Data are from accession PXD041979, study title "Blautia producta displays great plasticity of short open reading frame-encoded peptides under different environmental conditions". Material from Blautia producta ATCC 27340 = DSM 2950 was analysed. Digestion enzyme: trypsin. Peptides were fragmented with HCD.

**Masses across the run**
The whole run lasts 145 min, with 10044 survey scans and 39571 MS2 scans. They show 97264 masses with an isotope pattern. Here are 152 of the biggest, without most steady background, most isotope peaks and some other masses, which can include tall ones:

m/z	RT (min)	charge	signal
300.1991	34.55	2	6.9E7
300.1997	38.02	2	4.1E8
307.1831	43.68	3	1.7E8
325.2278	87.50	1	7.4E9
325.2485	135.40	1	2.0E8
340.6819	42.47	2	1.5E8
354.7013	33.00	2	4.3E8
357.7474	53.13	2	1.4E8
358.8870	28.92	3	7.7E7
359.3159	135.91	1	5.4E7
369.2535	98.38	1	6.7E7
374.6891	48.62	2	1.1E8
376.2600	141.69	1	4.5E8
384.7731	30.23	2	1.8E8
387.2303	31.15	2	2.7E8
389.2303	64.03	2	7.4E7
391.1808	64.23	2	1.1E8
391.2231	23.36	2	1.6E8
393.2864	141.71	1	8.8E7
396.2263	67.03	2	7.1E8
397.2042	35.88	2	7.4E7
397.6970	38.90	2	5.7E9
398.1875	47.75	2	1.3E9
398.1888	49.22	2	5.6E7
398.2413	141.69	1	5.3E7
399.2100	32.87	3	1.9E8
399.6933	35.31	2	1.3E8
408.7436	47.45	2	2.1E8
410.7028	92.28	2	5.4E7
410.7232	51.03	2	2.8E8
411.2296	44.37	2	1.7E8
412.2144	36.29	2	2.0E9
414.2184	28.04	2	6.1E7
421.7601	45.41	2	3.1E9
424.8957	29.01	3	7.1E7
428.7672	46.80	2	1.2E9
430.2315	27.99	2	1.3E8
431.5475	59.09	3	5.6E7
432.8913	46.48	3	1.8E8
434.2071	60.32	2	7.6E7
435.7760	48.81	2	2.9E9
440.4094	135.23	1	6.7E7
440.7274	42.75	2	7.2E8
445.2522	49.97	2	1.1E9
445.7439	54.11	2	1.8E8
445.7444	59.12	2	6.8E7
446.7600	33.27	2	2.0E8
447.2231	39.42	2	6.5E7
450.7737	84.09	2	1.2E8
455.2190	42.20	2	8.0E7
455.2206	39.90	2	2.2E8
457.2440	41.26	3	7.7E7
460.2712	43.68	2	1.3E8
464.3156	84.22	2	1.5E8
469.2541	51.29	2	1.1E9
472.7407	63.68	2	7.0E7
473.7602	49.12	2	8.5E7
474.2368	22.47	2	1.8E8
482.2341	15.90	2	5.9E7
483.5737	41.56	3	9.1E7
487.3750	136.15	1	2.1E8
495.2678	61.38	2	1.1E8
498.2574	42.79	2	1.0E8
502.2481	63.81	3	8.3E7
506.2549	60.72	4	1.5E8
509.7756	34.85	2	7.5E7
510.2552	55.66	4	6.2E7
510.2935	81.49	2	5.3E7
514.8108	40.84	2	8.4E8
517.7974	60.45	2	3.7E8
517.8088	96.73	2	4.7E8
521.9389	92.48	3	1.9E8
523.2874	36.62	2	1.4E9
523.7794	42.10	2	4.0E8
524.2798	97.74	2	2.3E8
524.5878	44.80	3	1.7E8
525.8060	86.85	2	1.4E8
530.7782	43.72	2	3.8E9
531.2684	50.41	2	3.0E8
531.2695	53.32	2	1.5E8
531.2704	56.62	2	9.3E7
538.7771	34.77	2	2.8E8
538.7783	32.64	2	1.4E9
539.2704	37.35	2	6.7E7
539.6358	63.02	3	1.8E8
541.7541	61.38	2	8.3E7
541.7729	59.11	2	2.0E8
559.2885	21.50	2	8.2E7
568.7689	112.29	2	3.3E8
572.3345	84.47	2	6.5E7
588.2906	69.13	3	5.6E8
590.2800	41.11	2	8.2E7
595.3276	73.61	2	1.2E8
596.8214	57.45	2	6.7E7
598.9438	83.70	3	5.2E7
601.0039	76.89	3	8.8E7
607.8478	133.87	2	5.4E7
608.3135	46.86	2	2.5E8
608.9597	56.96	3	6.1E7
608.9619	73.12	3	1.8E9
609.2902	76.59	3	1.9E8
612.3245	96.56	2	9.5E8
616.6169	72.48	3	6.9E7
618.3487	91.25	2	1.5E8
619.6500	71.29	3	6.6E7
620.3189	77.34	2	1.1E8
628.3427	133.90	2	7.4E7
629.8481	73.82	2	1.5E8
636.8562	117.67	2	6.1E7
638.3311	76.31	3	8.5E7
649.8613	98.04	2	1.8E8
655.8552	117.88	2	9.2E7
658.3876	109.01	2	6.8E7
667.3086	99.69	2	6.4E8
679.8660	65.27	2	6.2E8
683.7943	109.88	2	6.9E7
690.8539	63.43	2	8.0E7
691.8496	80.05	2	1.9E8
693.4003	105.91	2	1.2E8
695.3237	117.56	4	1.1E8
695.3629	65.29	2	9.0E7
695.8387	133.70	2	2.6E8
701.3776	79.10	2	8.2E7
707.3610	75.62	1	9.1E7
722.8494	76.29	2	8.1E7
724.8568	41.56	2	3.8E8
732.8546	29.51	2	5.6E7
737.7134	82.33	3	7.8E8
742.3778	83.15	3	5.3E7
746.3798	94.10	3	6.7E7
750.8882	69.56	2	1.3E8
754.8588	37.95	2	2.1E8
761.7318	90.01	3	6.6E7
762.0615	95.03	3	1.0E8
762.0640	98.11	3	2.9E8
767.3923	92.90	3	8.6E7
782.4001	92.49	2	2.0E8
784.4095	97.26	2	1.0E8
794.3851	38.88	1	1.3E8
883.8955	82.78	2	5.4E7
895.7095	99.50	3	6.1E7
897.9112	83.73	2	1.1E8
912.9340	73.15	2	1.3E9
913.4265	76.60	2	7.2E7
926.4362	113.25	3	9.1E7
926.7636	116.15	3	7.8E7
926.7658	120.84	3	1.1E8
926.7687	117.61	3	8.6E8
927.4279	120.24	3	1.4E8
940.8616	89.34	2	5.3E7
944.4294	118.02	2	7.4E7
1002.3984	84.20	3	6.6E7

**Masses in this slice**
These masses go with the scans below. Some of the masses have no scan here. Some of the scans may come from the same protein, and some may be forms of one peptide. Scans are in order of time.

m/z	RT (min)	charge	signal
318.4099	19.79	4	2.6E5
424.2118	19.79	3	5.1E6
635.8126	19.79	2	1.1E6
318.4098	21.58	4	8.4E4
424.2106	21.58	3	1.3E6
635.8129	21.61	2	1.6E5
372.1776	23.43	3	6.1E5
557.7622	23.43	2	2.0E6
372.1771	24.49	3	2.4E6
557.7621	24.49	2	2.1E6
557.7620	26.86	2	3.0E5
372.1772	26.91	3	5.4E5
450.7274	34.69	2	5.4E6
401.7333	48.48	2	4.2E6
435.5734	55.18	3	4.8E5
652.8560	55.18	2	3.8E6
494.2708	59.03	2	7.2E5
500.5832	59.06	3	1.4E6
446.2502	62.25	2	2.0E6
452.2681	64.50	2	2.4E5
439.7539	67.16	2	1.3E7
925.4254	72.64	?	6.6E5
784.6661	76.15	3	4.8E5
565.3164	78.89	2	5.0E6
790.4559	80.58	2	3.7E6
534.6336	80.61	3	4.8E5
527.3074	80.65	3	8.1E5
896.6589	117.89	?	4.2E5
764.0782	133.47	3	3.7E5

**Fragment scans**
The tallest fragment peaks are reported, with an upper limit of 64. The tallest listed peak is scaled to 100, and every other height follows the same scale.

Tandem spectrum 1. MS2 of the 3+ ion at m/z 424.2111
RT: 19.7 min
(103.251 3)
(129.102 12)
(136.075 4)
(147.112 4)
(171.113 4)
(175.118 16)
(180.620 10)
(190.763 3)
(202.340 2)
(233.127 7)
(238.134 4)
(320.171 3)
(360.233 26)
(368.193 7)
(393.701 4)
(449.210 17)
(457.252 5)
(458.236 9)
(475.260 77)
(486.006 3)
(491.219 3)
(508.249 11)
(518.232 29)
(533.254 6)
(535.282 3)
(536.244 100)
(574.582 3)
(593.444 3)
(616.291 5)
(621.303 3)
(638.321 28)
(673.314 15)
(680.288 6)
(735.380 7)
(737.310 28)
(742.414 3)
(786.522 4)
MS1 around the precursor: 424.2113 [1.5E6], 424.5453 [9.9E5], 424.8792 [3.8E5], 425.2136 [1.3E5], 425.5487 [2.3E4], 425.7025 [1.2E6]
What it could be: {"RYESPYN[Deamidated]GKR": "99%"}
Peak labels:
imm. Y 136.075
y1 175.118
y3++ 180.620
y4++ 238.134
b2 320.171
y3 360.233
y6++ 368.193
b3 449.210
y4-H2O 457.252
y4-NH3 458.236
y4 475.260
a4 508.249
b4-H2O 518.232
b4 536.244
y5-NH3 621.303
y5 638.321
y6 735.380

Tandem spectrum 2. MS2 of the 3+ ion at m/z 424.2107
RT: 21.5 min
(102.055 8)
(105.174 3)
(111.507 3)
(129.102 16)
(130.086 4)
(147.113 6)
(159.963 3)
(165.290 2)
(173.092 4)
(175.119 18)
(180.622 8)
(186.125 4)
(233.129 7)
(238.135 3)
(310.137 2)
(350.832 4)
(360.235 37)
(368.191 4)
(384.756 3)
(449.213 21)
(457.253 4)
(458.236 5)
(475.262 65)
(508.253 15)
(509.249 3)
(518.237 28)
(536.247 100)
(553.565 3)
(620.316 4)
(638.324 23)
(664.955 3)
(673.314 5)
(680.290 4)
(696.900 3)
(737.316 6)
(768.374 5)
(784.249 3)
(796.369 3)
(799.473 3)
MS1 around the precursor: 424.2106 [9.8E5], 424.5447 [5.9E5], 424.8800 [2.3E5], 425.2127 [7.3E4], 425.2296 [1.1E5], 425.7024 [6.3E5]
The same precursor as scan 1, but 2 min later. The peaks in common include scan 1's b4, y1, y3, y3++, y4, y4++, y5 and y6++.
What it could be: {"RYESPYN[Deamidated]GKR": "99%"}
Peak labels:
imm. E 102.055
y1 175.119
y3++ 180.622
int. GK 186.125
y4++ 238.135
y3 360.235
y6++ 368.191
b3 449.213
y4-H2O 457.253
y4-NH3 458.236
y4 475.262
a4 508.253
b4-H2O 518.237
b4 536.247
y5 638.324
b6 796.369

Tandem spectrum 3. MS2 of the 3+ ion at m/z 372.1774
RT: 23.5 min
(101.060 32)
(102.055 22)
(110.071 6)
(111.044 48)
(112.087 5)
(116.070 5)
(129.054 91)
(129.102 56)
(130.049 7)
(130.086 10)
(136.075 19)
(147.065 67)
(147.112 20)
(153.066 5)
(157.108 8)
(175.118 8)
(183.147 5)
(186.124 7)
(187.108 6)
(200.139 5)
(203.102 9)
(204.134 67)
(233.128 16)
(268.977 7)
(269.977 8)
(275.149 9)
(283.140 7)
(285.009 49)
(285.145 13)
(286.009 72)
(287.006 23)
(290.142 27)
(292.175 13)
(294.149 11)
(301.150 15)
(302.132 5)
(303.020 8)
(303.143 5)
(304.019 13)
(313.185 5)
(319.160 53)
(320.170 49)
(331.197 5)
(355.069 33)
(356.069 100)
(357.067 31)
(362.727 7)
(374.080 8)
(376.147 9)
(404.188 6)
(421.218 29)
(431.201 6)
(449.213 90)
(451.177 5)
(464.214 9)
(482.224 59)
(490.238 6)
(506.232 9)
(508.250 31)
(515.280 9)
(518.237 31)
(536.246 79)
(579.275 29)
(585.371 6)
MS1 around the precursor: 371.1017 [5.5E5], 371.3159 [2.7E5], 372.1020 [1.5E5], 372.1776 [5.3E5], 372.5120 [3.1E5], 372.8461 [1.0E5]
Compared with scan 2, this peptide measures about 156.10 Da lighter. Recurring here: that scan's b3 and b4. Moved by the same mass, divided by the ion's charge: scan 2's y3 to 204.134 (y2 here), y4 to 319.160 (y3 here), y5 to 482.224 (y4 here), y6++ to 290.142 (y5++ here).
What it could be: {"RYESPYN[Deamidated]GK": "99%"}
Peak labels:
imm. E 102.055
imm. R-NH3 112.087
y1-H2O 129.102
y1-NH3 130.086
imm. Y 136.075
y1 147.112
y2-H2O 186.124
y2-NH3 187.108
y2 204.134
y5++ 290.142
a2 292.175
y3-H2O 301.150
y3-NH3 302.132
b2-NH3 303.143
y3 319.160
b2 320.170
int. PYN[Deamidated] 376.147
a3 421.218
b3-H2O 431.201
b3 449.213
y4-H2O 464.214
y4 482.224
a4 508.250
b4-H2O 518.237
b4 536.246
y5 579.275

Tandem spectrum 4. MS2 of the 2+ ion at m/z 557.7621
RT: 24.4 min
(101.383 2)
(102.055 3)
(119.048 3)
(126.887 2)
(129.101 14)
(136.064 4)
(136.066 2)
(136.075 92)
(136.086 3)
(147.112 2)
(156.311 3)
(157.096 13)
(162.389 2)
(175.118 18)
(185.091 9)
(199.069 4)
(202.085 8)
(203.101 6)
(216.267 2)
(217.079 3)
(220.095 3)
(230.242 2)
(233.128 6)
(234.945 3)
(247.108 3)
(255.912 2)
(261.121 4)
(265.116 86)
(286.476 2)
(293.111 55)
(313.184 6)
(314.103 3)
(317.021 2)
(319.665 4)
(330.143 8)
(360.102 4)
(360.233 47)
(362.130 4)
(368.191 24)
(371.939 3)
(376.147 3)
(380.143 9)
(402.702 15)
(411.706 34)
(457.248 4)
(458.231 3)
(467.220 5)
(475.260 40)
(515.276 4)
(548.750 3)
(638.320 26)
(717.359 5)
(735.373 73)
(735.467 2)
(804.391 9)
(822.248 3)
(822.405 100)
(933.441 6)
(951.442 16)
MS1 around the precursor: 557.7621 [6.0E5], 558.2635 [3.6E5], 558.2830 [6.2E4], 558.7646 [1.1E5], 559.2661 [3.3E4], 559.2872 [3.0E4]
Compared with scan 2, the neutral mass is about 156.10 Da lighter. The peaks in common include scan 2's y1, y3, y4, y5 and y6++. Shifted by that mass: that scan's b3 to 293.111 (b2 here), b4 to 380.143 (b3 here).
What it could be: {"YESPYN[Deamidated]GKR": "99%"}
Peak labels:
imm. E 102.055
imm. Y 136.075
int. SP-CO 157.096
y1 175.118
int. SP 185.091
int. ES-H2O 199.069
int. ES 217.079
int. PY-CO 233.128
int. PY 261.121
a2 265.116
b2 293.111
y5++ 319.665
y3 360.233
b3-H2O 362.130
y6++ 368.191
int. PYN[Deamidated] 376.147
b3 380.143
y7-H2O++ 402.702
y7++ 411.706
y4-H2O 457.248
y4-NH3 458.231
y8-H2O++ 467.220
y4 475.260
prec-H2O++ 548.750
y5 638.320
y6 735.373
y7-H2O 804.391
y7 822.405
y8-H2O 933.441
y8 951.442

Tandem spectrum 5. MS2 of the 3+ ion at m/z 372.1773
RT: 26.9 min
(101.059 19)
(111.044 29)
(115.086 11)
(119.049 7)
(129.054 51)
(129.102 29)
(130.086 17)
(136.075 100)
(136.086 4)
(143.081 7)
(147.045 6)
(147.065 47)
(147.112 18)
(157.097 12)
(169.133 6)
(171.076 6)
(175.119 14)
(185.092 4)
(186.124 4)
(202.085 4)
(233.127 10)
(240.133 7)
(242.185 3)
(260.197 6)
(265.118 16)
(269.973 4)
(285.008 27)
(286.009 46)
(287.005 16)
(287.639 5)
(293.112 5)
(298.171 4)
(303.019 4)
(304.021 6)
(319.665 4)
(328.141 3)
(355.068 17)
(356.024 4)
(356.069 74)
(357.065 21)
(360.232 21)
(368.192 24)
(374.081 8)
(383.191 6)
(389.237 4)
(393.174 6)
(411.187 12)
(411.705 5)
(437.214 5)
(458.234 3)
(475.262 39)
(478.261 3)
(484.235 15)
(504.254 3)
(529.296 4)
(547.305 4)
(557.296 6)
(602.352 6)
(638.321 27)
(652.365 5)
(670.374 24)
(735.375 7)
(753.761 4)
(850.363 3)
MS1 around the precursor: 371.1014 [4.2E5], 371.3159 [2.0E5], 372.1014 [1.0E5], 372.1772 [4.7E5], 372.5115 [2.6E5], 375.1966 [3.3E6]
The same neutral mass as scan 4, at another charge, but 3 min later. Recurring here: that scan's y1, y3, y4, y5, y5++, y6, y6++ and y7++.
What it could be: {"YESPYN[Deamidated]GKR": "99%"}
Peak labels:
imm. Y 136.075
y1 175.119
a2 265.118
b2 293.112
y5++ 319.665
y3 360.232
y6++ 368.192
y7++ 411.705
y4-NH3 458.234
y4 475.262
y5 638.321
y6 735.375

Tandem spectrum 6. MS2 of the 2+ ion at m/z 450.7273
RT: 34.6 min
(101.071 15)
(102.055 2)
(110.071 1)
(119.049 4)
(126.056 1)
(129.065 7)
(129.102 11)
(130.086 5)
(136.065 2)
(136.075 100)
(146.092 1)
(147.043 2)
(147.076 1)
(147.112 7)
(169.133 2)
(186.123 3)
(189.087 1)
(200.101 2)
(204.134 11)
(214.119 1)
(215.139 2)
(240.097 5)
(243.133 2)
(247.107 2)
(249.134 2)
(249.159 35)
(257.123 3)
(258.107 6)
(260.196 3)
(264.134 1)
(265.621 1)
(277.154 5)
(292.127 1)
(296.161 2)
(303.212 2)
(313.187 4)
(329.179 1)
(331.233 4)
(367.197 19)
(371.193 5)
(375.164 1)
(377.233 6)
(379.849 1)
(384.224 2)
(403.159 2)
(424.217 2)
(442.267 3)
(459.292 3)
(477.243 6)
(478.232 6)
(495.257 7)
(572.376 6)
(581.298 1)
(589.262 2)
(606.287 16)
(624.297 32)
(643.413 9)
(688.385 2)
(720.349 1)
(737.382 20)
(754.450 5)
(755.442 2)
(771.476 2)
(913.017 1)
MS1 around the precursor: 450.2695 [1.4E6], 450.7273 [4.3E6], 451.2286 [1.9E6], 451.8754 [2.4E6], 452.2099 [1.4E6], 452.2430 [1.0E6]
What it could be: {"YLEQYGK": "99%"}
Peak labels:
imm. Q 101.071
imm. E 102.055
y1-H2O 129.102
y1-NH3 130.086
imm. Y 136.075
y1 147.112
y2-H2O 186.123
y2 204.134
int. LE-CO 215.139
int. EQ-H2O 240.097
int. LE 243.133
a2 249.159
int. EQ 258.107
int. QY-CO 264.134
b2 277.154
int. QY 292.127
y3 367.197
int. LEQ 371.193
y4-H2O 477.243
y4-NH3 478.232
y4 495.257
y5-H2O 606.287
y5 624.297
y6-NH3 720.349
y6 737.382

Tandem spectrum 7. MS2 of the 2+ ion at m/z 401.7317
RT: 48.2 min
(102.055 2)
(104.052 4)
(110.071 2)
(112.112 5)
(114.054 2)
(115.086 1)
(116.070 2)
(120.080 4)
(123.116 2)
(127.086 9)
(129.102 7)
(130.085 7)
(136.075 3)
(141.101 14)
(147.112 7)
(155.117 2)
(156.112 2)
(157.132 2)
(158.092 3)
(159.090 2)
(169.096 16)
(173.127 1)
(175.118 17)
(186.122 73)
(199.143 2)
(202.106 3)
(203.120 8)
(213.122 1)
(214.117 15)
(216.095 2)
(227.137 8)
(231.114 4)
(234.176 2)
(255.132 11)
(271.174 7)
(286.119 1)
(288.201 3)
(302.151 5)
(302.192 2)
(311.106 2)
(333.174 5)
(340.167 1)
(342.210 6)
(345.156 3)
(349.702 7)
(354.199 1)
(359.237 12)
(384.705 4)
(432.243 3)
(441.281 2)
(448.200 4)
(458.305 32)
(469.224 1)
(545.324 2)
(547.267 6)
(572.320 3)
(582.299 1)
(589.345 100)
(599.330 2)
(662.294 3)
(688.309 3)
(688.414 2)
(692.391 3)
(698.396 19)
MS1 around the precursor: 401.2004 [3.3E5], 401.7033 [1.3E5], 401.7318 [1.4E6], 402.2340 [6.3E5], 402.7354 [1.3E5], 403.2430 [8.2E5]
What it could be: {"NVMVALR": "90%"}
Peak labels:
imm. M 104.052
y1-NH3 158.092
y1 175.118
a2 186.122
int. VM-CO 203.120
b2 214.117
int. VM 231.114
y2-NH3 271.174
y2 288.201
int. MVA 302.151
y3-NH3 342.210
b3 345.156
y3 359.237
y4-NH3 441.281
y4 458.305
y5-NH3 572.320
y5 589.345
y6 688.414

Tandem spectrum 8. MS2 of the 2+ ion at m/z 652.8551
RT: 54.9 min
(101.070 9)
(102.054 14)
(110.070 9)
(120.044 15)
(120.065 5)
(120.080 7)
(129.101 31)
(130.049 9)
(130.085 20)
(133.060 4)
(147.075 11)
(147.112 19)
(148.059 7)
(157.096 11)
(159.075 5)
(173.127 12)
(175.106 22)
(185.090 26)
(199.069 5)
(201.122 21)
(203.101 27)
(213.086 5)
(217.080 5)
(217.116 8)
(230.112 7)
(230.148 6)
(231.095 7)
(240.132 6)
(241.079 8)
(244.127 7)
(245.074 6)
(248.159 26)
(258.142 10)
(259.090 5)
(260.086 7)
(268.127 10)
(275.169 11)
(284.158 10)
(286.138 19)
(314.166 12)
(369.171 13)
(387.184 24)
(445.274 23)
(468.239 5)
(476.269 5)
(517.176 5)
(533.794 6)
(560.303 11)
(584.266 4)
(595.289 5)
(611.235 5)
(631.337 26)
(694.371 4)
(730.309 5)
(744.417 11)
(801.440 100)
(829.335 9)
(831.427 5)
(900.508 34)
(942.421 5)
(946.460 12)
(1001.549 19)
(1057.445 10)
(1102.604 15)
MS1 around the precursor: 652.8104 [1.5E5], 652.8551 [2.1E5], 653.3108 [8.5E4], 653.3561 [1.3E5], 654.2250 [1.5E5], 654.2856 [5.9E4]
What it could be: {"TTTTVGLADGLQK": "99%"}
Peak labels:
imm. Q 101.070
y1-H2O 129.101
y1-NH3 130.085
y1 147.112
int. VG 157.096
int. TV-CO 173.127
a2 175.106
b2-H2O 185.090
int. TV 201.122
b2 203.101
y2-NH3 258.142
y2 275.169
b3-H2O 286.138
b4-H2O 387.184
y4 445.274
y5 560.303
y6 631.337
y7 744.417
y8 801.440
y9 900.508
y10 1001.549
y11 1102.604
Probably co-isolated: DGSVDHFALDTK, 2+, precursor 652.81. Ions: y2 248.159, b3 260.086, y4 476.269, b6 611.235, y6 694.371, b8 829.335, y7 831.427, b9 942.421, y8 946.460, b10 1057.445

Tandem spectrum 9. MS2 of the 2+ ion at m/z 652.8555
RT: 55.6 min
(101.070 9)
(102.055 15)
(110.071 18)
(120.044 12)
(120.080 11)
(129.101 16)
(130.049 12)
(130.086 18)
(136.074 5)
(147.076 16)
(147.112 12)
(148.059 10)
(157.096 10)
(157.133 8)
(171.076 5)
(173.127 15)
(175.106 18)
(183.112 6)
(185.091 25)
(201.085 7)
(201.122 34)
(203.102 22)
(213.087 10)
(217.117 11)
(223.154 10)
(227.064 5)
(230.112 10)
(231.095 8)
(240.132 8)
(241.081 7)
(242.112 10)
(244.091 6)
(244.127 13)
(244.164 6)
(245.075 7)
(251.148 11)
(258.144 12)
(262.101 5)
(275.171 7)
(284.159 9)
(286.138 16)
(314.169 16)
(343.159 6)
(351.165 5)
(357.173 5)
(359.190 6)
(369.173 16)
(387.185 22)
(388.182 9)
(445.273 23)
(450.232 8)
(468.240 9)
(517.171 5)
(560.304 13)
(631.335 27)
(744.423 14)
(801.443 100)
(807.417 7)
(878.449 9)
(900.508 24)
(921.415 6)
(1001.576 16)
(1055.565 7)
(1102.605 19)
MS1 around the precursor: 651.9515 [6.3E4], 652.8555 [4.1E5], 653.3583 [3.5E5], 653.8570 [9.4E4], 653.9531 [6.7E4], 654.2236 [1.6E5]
The same precursor as scan 8. Shared peaks include scan 8's y2, y4, y5, y6, y7, y8, y9 and y11.
What it could be: {"TTTTVGLADGLQK": "99%"}
Peak labels:
imm. Q 101.070
y1-H2O 129.101
y1-NH3 130.086
y1 147.112
int. VG 157.096
int. TV-CO 173.127
a2 175.106
int. TV-H2O 183.112
b2-H2O 185.091
int. TV 201.122
b2 203.102
int. ADG 244.091
y2-NH3 258.144
y2 275.171
b3-H2O 286.138
int. GLAD 357.173
int. TTVG 359.190
b4-H2O 387.185
y4 445.273
y5 560.304
y6 631.335
y7 744.423
y8 801.443
y9 900.508
y11 1102.605

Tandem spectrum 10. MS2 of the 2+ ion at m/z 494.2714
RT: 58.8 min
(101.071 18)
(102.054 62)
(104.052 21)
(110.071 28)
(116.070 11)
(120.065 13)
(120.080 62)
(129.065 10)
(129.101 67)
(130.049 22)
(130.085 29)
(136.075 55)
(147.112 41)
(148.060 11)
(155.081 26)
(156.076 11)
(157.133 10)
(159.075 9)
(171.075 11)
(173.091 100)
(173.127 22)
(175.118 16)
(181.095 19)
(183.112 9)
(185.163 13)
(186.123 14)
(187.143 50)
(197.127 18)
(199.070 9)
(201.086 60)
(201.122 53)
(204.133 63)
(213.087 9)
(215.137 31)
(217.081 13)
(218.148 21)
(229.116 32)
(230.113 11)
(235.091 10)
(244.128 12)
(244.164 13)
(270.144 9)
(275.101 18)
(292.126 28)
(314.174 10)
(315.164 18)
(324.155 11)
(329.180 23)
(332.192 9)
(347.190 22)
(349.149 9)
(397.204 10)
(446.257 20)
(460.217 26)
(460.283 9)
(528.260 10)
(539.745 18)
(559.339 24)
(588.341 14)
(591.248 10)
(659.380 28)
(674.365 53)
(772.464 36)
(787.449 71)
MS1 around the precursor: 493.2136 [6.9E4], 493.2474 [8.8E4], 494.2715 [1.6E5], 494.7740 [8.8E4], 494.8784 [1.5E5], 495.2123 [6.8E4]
What it could be: {"AELDLVEAK": "99%"}
Peak labels:
imm. E 102.054
y1-H2O 129.101
y1-NH3 130.085
y1 147.112
a2 173.091
b2 201.086
y2-NH3 201.122
y2 218.148
y3-H2O 329.180
y3 347.190
y4 446.257
y5 559.339
y6 674.365
y7 787.449
Probably co-isolated: TLLAQTLAR, 2+, precursor 493.80. Ions: y1 175.118, b2 215.137, y4 460.283, y5 588.341, y6 659.380, y7 772.464

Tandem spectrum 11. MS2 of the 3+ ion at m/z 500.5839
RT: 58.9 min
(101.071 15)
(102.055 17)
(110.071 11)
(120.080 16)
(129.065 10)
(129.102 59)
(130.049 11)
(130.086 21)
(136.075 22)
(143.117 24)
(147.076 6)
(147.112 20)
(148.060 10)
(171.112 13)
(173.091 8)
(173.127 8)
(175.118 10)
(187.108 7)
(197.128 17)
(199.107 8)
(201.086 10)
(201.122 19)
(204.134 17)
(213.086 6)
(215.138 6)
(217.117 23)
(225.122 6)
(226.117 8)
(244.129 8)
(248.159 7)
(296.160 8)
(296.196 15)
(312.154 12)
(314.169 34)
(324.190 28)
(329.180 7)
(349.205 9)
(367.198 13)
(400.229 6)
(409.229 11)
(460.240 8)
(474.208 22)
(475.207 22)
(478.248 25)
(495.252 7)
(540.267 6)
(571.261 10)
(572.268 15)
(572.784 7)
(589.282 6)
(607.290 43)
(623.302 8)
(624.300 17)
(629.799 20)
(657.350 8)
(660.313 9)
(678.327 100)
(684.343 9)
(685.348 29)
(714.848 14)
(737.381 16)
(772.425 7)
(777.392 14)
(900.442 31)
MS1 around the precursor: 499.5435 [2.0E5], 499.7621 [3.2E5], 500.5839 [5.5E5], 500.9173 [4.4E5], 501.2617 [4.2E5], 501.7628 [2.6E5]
Compared with scan 6, this peptide measures about 599.29 Da heavier. The peaks in common include that scan's y1, y2, y3, y4, y5 and y6.
What it could be: {"AGIDDKYLEQYGK": "99%"}
Peak labels:
a2 101.071
imm. E 102.055
b2 129.065
y1-H2O 129.102
y1-NH3 130.086
imm. Y 136.075
y1 147.112
y2-NH3 187.108
y2 204.134
y3 367.198
y4 495.252
y5 624.300
y10++ 629.799
y12++ 714.848
y6 737.381
y7 900.442

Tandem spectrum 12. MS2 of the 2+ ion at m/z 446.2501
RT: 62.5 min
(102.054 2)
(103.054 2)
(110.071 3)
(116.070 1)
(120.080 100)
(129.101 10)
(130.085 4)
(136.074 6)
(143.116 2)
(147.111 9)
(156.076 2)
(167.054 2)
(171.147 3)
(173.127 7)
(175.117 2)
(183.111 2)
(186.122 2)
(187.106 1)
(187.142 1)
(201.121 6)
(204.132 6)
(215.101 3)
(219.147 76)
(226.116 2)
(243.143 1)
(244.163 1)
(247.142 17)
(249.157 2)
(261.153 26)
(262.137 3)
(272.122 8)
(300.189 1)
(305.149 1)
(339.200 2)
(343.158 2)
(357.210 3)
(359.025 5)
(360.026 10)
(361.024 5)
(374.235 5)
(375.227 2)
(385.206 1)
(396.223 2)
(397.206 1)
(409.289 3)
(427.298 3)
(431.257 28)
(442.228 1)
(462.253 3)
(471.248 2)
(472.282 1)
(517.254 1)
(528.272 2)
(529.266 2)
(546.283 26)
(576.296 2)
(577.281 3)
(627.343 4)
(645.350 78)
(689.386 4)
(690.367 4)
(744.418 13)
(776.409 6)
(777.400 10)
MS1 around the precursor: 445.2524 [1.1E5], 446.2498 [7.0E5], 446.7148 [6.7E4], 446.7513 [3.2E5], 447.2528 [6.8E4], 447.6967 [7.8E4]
What it could be: {"FVVDGLGGK": "99%"}
Peak labels:
imm. F 120.080
y1-H2O 129.101
y1-NH3 130.085
y1 147.111
y2-H2O 186.122
y2-NH3 187.106
y2 204.132
int. VD 215.101
a2 219.147
y3-H2O 243.143
b2 247.142
y3 261.153
int. VDG 272.122
int. DGLG 343.158
y4-NH3 357.210
y4 374.235
int. VDGL 385.206
y5 431.257
y6-H2O 528.272
y6 546.283
y7-H2O 627.343
y7 645.350
y8 744.418

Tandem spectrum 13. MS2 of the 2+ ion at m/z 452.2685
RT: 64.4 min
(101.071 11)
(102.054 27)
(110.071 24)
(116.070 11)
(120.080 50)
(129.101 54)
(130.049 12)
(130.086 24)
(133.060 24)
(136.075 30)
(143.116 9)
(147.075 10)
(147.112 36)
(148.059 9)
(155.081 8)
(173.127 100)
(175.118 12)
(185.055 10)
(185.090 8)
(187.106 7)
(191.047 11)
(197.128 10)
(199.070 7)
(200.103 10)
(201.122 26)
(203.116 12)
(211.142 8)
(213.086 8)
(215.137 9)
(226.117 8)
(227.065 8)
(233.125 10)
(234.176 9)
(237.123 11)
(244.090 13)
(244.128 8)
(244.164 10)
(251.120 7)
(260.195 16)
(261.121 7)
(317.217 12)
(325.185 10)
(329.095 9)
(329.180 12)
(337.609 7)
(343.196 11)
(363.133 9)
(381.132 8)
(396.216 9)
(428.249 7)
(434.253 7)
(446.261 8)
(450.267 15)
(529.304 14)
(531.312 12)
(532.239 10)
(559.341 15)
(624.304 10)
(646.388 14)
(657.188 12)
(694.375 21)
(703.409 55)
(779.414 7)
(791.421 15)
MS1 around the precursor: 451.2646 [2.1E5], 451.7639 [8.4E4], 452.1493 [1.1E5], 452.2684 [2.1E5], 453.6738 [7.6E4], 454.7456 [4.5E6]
What it could be: {"SLGPVFGVK": "98%"}
Peak labels:
imm. F 120.080
y1-H2O 129.101
y1-NH3 130.086
y1 147.112
a2 173.127
b2 201.122
y4 450.267
y6 646.388
y7 703.409

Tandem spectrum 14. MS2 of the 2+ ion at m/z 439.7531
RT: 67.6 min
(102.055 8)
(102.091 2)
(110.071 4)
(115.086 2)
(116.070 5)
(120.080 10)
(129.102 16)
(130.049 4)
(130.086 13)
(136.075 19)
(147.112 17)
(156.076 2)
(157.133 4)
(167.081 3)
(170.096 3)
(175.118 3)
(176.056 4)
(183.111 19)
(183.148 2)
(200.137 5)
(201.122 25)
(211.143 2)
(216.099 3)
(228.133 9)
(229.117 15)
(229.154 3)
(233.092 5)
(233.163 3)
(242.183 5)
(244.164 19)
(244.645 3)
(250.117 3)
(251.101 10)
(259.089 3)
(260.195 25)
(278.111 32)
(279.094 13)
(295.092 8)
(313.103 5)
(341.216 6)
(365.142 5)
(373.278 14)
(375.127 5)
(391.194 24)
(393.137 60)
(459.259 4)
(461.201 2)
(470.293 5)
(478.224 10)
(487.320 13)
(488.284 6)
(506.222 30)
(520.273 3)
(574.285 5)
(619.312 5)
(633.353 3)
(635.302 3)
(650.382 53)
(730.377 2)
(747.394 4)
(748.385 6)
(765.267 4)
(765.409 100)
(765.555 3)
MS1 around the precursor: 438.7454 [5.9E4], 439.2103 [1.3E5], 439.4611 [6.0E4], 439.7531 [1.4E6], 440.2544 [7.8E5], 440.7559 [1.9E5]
What it could be: {"IDYNLLK": "99%"}
Peak labels:
y1-H2O 129.102
y1-NH3 130.086
imm. Y 136.075
y1 147.112
int. NL-CO 200.137
a2 201.122
int. NL 228.133
b2 229.117
y2-H2O 242.183
y4++ 244.164
int. YN-CO 250.117
int. DY-CO 251.101
y2 260.195
int. YN 278.111
int. DY 279.094
int. NLL 341.216
y3 373.278
int. YNL 391.194
int. DYN 393.137
y4-NH3 470.293
a4 478.224
y4 487.320
b4 506.222
y5-NH3 633.353
y5 650.382
y6-H2O 747.394
y6-NH3 748.385
y6 765.409

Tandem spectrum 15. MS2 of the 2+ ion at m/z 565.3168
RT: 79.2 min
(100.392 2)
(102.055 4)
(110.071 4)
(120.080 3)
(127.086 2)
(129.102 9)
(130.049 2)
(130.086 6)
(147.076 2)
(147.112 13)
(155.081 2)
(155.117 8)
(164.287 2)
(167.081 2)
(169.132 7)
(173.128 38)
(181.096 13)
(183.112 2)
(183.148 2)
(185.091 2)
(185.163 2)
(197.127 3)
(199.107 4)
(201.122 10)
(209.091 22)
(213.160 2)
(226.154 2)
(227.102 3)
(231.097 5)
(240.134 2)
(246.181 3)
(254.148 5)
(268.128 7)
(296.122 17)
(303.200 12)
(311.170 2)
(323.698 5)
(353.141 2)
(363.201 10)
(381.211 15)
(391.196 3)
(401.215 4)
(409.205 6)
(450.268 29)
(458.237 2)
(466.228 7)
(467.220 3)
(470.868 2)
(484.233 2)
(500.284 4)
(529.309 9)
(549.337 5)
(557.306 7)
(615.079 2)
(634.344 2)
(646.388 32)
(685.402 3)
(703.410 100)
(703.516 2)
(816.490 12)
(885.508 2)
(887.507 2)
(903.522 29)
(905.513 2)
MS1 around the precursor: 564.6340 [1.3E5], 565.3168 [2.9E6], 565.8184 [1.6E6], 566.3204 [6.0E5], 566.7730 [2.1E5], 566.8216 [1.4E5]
Compared with scan 13, the neutral mass is about 226.10 Da heavier. The peaks in common include scan 13's y1, y4, y6 and y7.
What it could be: {"EPSLGPVFGVK": "99%"}
Peak labels:
a1 102.055
imm. F 120.080
int. GP-CO 127.086
y1-H2O 129.102
y1-NH3 130.086
y1 147.112
int. GP 155.081
int. PS-H2O 167.081
int. PV-CO 169.132
int. SL-CO 173.128
int. SL-H2O 183.112
int. PS 185.091
int. PV 197.127
a2 199.107
int. SL 201.122
b2-H2O 209.091
b2 227.102
y2 246.181
int. GPV 254.148
b3-H2O 296.122
y3 303.200
y6++ 323.698
int. GPVF 401.215
b4-H2O 409.205
y4 450.268
b5-H2O 466.228
b5 484.233
int. PVFGV 500.284
y5 549.337
y6 646.388
y7 703.410
y8 816.490
y9-H2O 885.508
y9 903.522

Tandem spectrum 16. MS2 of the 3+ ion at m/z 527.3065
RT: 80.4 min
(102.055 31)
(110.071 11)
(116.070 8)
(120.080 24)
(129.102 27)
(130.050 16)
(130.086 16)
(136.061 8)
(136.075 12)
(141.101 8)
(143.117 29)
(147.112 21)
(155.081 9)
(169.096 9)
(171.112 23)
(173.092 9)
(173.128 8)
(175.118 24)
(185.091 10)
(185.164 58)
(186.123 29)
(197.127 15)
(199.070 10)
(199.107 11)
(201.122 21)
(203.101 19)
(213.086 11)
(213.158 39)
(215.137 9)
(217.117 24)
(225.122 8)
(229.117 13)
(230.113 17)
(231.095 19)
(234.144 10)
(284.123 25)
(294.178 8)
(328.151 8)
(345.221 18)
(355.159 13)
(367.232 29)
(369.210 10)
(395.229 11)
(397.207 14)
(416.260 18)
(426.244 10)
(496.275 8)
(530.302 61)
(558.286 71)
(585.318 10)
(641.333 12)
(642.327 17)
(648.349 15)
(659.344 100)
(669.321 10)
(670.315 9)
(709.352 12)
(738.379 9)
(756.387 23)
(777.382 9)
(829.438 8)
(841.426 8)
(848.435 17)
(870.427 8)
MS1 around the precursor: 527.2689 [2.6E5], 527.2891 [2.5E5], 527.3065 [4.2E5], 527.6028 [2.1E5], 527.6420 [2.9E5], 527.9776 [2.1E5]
What it could be: {"LVLVTAINPTPAGEGK": "90%"}
Peak labels:
imm. E 102.055
y1-H2O 129.102
y1-NH3 130.086
y1 147.112
a2 185.164
y2-H2O 186.123
b2 213.158
int. PAGE 355.159
y6 558.286
y8-H2O 738.379
y8 756.387
y9 870.427

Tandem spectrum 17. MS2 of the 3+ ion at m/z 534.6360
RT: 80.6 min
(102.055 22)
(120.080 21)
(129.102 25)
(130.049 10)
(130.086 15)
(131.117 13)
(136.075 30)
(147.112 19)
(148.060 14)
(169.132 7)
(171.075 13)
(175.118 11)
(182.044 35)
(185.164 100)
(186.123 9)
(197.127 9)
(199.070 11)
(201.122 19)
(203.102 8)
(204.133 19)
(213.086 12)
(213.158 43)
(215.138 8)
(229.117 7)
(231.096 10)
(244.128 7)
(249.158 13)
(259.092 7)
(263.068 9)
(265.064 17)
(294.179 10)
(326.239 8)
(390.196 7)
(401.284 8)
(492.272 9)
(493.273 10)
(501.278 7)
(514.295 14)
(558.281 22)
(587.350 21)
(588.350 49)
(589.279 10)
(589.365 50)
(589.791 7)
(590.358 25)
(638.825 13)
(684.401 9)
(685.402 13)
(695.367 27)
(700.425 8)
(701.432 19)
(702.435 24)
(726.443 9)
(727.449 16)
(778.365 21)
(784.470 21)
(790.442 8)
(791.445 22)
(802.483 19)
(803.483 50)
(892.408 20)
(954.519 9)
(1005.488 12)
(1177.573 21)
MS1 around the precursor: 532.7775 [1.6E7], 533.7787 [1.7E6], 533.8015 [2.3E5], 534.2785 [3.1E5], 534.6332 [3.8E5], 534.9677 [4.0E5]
What it could be: no peptide assigned

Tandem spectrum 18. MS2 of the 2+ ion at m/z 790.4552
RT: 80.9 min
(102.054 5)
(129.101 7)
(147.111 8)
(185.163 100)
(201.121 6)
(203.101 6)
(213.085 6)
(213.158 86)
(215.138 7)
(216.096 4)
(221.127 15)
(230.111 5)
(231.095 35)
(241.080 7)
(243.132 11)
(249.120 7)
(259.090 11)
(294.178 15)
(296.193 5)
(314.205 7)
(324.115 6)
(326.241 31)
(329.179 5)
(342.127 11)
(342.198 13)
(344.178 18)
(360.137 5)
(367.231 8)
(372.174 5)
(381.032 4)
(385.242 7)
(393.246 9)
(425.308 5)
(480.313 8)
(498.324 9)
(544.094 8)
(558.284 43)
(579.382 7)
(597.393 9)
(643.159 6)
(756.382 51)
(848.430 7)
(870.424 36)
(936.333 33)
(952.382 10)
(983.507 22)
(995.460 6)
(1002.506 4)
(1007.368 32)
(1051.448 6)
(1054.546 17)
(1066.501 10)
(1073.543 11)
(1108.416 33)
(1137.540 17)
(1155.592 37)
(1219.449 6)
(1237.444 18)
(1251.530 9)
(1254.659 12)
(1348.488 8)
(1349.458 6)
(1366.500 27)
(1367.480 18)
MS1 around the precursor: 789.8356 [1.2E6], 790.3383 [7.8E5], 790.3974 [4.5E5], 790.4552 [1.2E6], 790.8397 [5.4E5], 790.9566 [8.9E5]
Same neutral mass as scan 16, in a different charge state and at about the same time. Shared peaks include scan 16's b2, y1, y6, y8 and y9.
What it could be: {"LVLVTAINPTPAGEGK": "99%"}
Peak labels:
imm. E 102.054
y1-H2O 129.101
y1 147.111
a2 185.163
int. VT 201.121
b2 213.158
int. LVT-H2O 296.193
int. LVT 314.205
b3 326.241
int. LVTA 385.242
b4 425.308
y6 558.284
b6-H2O 579.382
b6 597.393
y8 756.382
y9 870.424
y10 983.507
y11 1054.546
y12 1155.592
y13 1254.659
Probably co-isolated: TELVAAM[Oxidation]AEATELSK, 2+, precursor 790.40. Ions: b2 231.095, b3 344.178, y8 848.430, y9 995.460, y10 1066.501, y11 1137.540

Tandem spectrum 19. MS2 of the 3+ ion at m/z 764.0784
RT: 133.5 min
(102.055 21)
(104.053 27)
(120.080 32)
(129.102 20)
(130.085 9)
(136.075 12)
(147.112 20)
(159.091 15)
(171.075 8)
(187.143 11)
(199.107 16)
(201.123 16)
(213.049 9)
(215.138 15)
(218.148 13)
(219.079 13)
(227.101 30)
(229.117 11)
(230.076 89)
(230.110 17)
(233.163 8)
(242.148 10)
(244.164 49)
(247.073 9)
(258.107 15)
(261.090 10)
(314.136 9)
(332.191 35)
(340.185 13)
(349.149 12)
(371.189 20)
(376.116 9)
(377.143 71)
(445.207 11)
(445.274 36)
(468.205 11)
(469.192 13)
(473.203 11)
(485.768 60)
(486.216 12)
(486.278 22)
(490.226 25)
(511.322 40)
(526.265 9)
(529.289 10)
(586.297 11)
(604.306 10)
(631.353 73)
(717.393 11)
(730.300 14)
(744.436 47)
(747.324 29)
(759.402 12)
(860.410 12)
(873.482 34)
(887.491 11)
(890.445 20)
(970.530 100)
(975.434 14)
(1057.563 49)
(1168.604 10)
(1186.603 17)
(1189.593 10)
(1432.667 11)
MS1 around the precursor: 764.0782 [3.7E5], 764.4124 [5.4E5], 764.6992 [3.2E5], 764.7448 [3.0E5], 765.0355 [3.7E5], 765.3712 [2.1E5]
What it could be: {"ISAGAGFIVALTGEIMTM[Oxidation]PGLPK": "85%"}
Peak labels:
imm. E 102.055
imm. M 104.053
imm. F 120.080
y1-H2O 129.102
y1-NH3 130.085
y1 147.112
b2 201.123
y2 244.164
y5 511.322
b7-H2O 586.297
b7 604.306
b8 717.393
y7 759.402
b10 887.491
y8 890.445
y11 1189.593
Probably co-isolated: DNFIQEIDMESPEIWLNAK, 3+, precursor 764.70. Ions: y2 218.148, b2 230.076, y3 332.191, b3 377.143, y4 445.274, b4 490.226, y5 631.353, y6 744.436, b6 747.324, b7 860.410, y7 873.482, y8 970.530, b8 975.434, y9 1057.563, y10 1186.603, y12 1432.667

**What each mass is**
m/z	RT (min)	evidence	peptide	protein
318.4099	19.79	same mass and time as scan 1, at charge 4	RYESPYN[Deamidated]GKR	3-hydroxyacyl-CoA dehydrogenase (A0A7G5N2W1)
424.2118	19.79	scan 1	RYESPYN[Deamidated]GKR	3-hydroxyacyl-CoA dehydrogenase (A0A7G5N2W1)
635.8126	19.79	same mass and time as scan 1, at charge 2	RYESPYN[Deamidated]GKR	3-hydroxyacyl-CoA dehydrogenase (A0A7G5N2W1)
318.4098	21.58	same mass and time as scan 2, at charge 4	RYESPYN[Deamidated]GKR	3-hydroxyacyl-CoA dehydrogenase (A0A7G5N2W1)
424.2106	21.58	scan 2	RYESPYN[Deamidated]GKR	3-hydroxyacyl-CoA dehydrogenase (A0A7G5N2W1)
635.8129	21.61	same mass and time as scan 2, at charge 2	RYESPYN[Deamidated]GKR	3-hydroxyacyl-CoA dehydrogenase (A0A7G5N2W1)
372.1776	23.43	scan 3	RYESPYN[Deamidated]GK	3-hydroxyacyl-CoA dehydrogenase (A0A7G5N2W1)
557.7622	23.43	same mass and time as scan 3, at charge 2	RYESPYN[Deamidated]GK	3-hydroxyacyl-CoA dehydrogenase (A0A7G5N2W1)
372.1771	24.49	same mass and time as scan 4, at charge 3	YESPYN[Deamidated]GKR	3-hydroxyacyl-CoA dehydrogenase (A0A7G5N2W1)
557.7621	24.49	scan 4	YESPYN[Deamidated]GKR	3-hydroxyacyl-CoA dehydrogenase (A0A7G5N2W1)
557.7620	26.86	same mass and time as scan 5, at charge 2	YESPYN[Deamidated]GKR	3-hydroxyacyl-CoA dehydrogenase (A0A7G5N2W1)
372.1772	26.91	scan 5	YESPYN[Deamidated]GKR	3-hydroxyacyl-CoA dehydrogenase (A0A7G5N2W1)
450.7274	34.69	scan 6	YLEQYGK	fhs
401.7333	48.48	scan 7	NVMVALR	fhs
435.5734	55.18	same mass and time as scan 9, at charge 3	TTTTVGLADGLQK	fhs
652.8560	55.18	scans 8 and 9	TTTTVGLADGLQK	fhs
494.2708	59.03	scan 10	AELDLVEAK	fhs
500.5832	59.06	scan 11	AGIDDKYLEQYGK	fhs
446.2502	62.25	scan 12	FVVDGLGGK	fhs
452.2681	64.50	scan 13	SLGPVFGVK	fhs
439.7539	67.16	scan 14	IDYNLLK	fhs
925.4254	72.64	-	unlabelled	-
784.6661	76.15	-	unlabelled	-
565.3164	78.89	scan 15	EPSLGPVFGVK	fhs
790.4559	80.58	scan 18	LVLVTAINPTPAGEGK	fhs
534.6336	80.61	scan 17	unlabelled	-
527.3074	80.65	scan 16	LVLVTAINPTPAGEGK	fhs
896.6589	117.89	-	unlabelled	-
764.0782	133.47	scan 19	ISAGAGFIVALTGEIMTM[Oxidation]PGLPK	fhs

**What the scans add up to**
- Scans 1, 2, 3, 4 and 5: 3 peptides of 3-hydroxyacyl-CoA dehydrogenase (E5259_28590, A0A7G5N2W1). These scans cover residues 3-12 of its 77 residues.
- Scans 6, 7, 8, 9, 10, 11, 12, 13, 14, 15, 16, 18 and 19: 11 peptides of Formate--tetrahydrofolate ligase (fhs, A0ABX6JAV9). These scans cover residues 25-37, 42-48, 57-85, 89-106, 177-185, 393-401 and 520-542 of its 561 residues.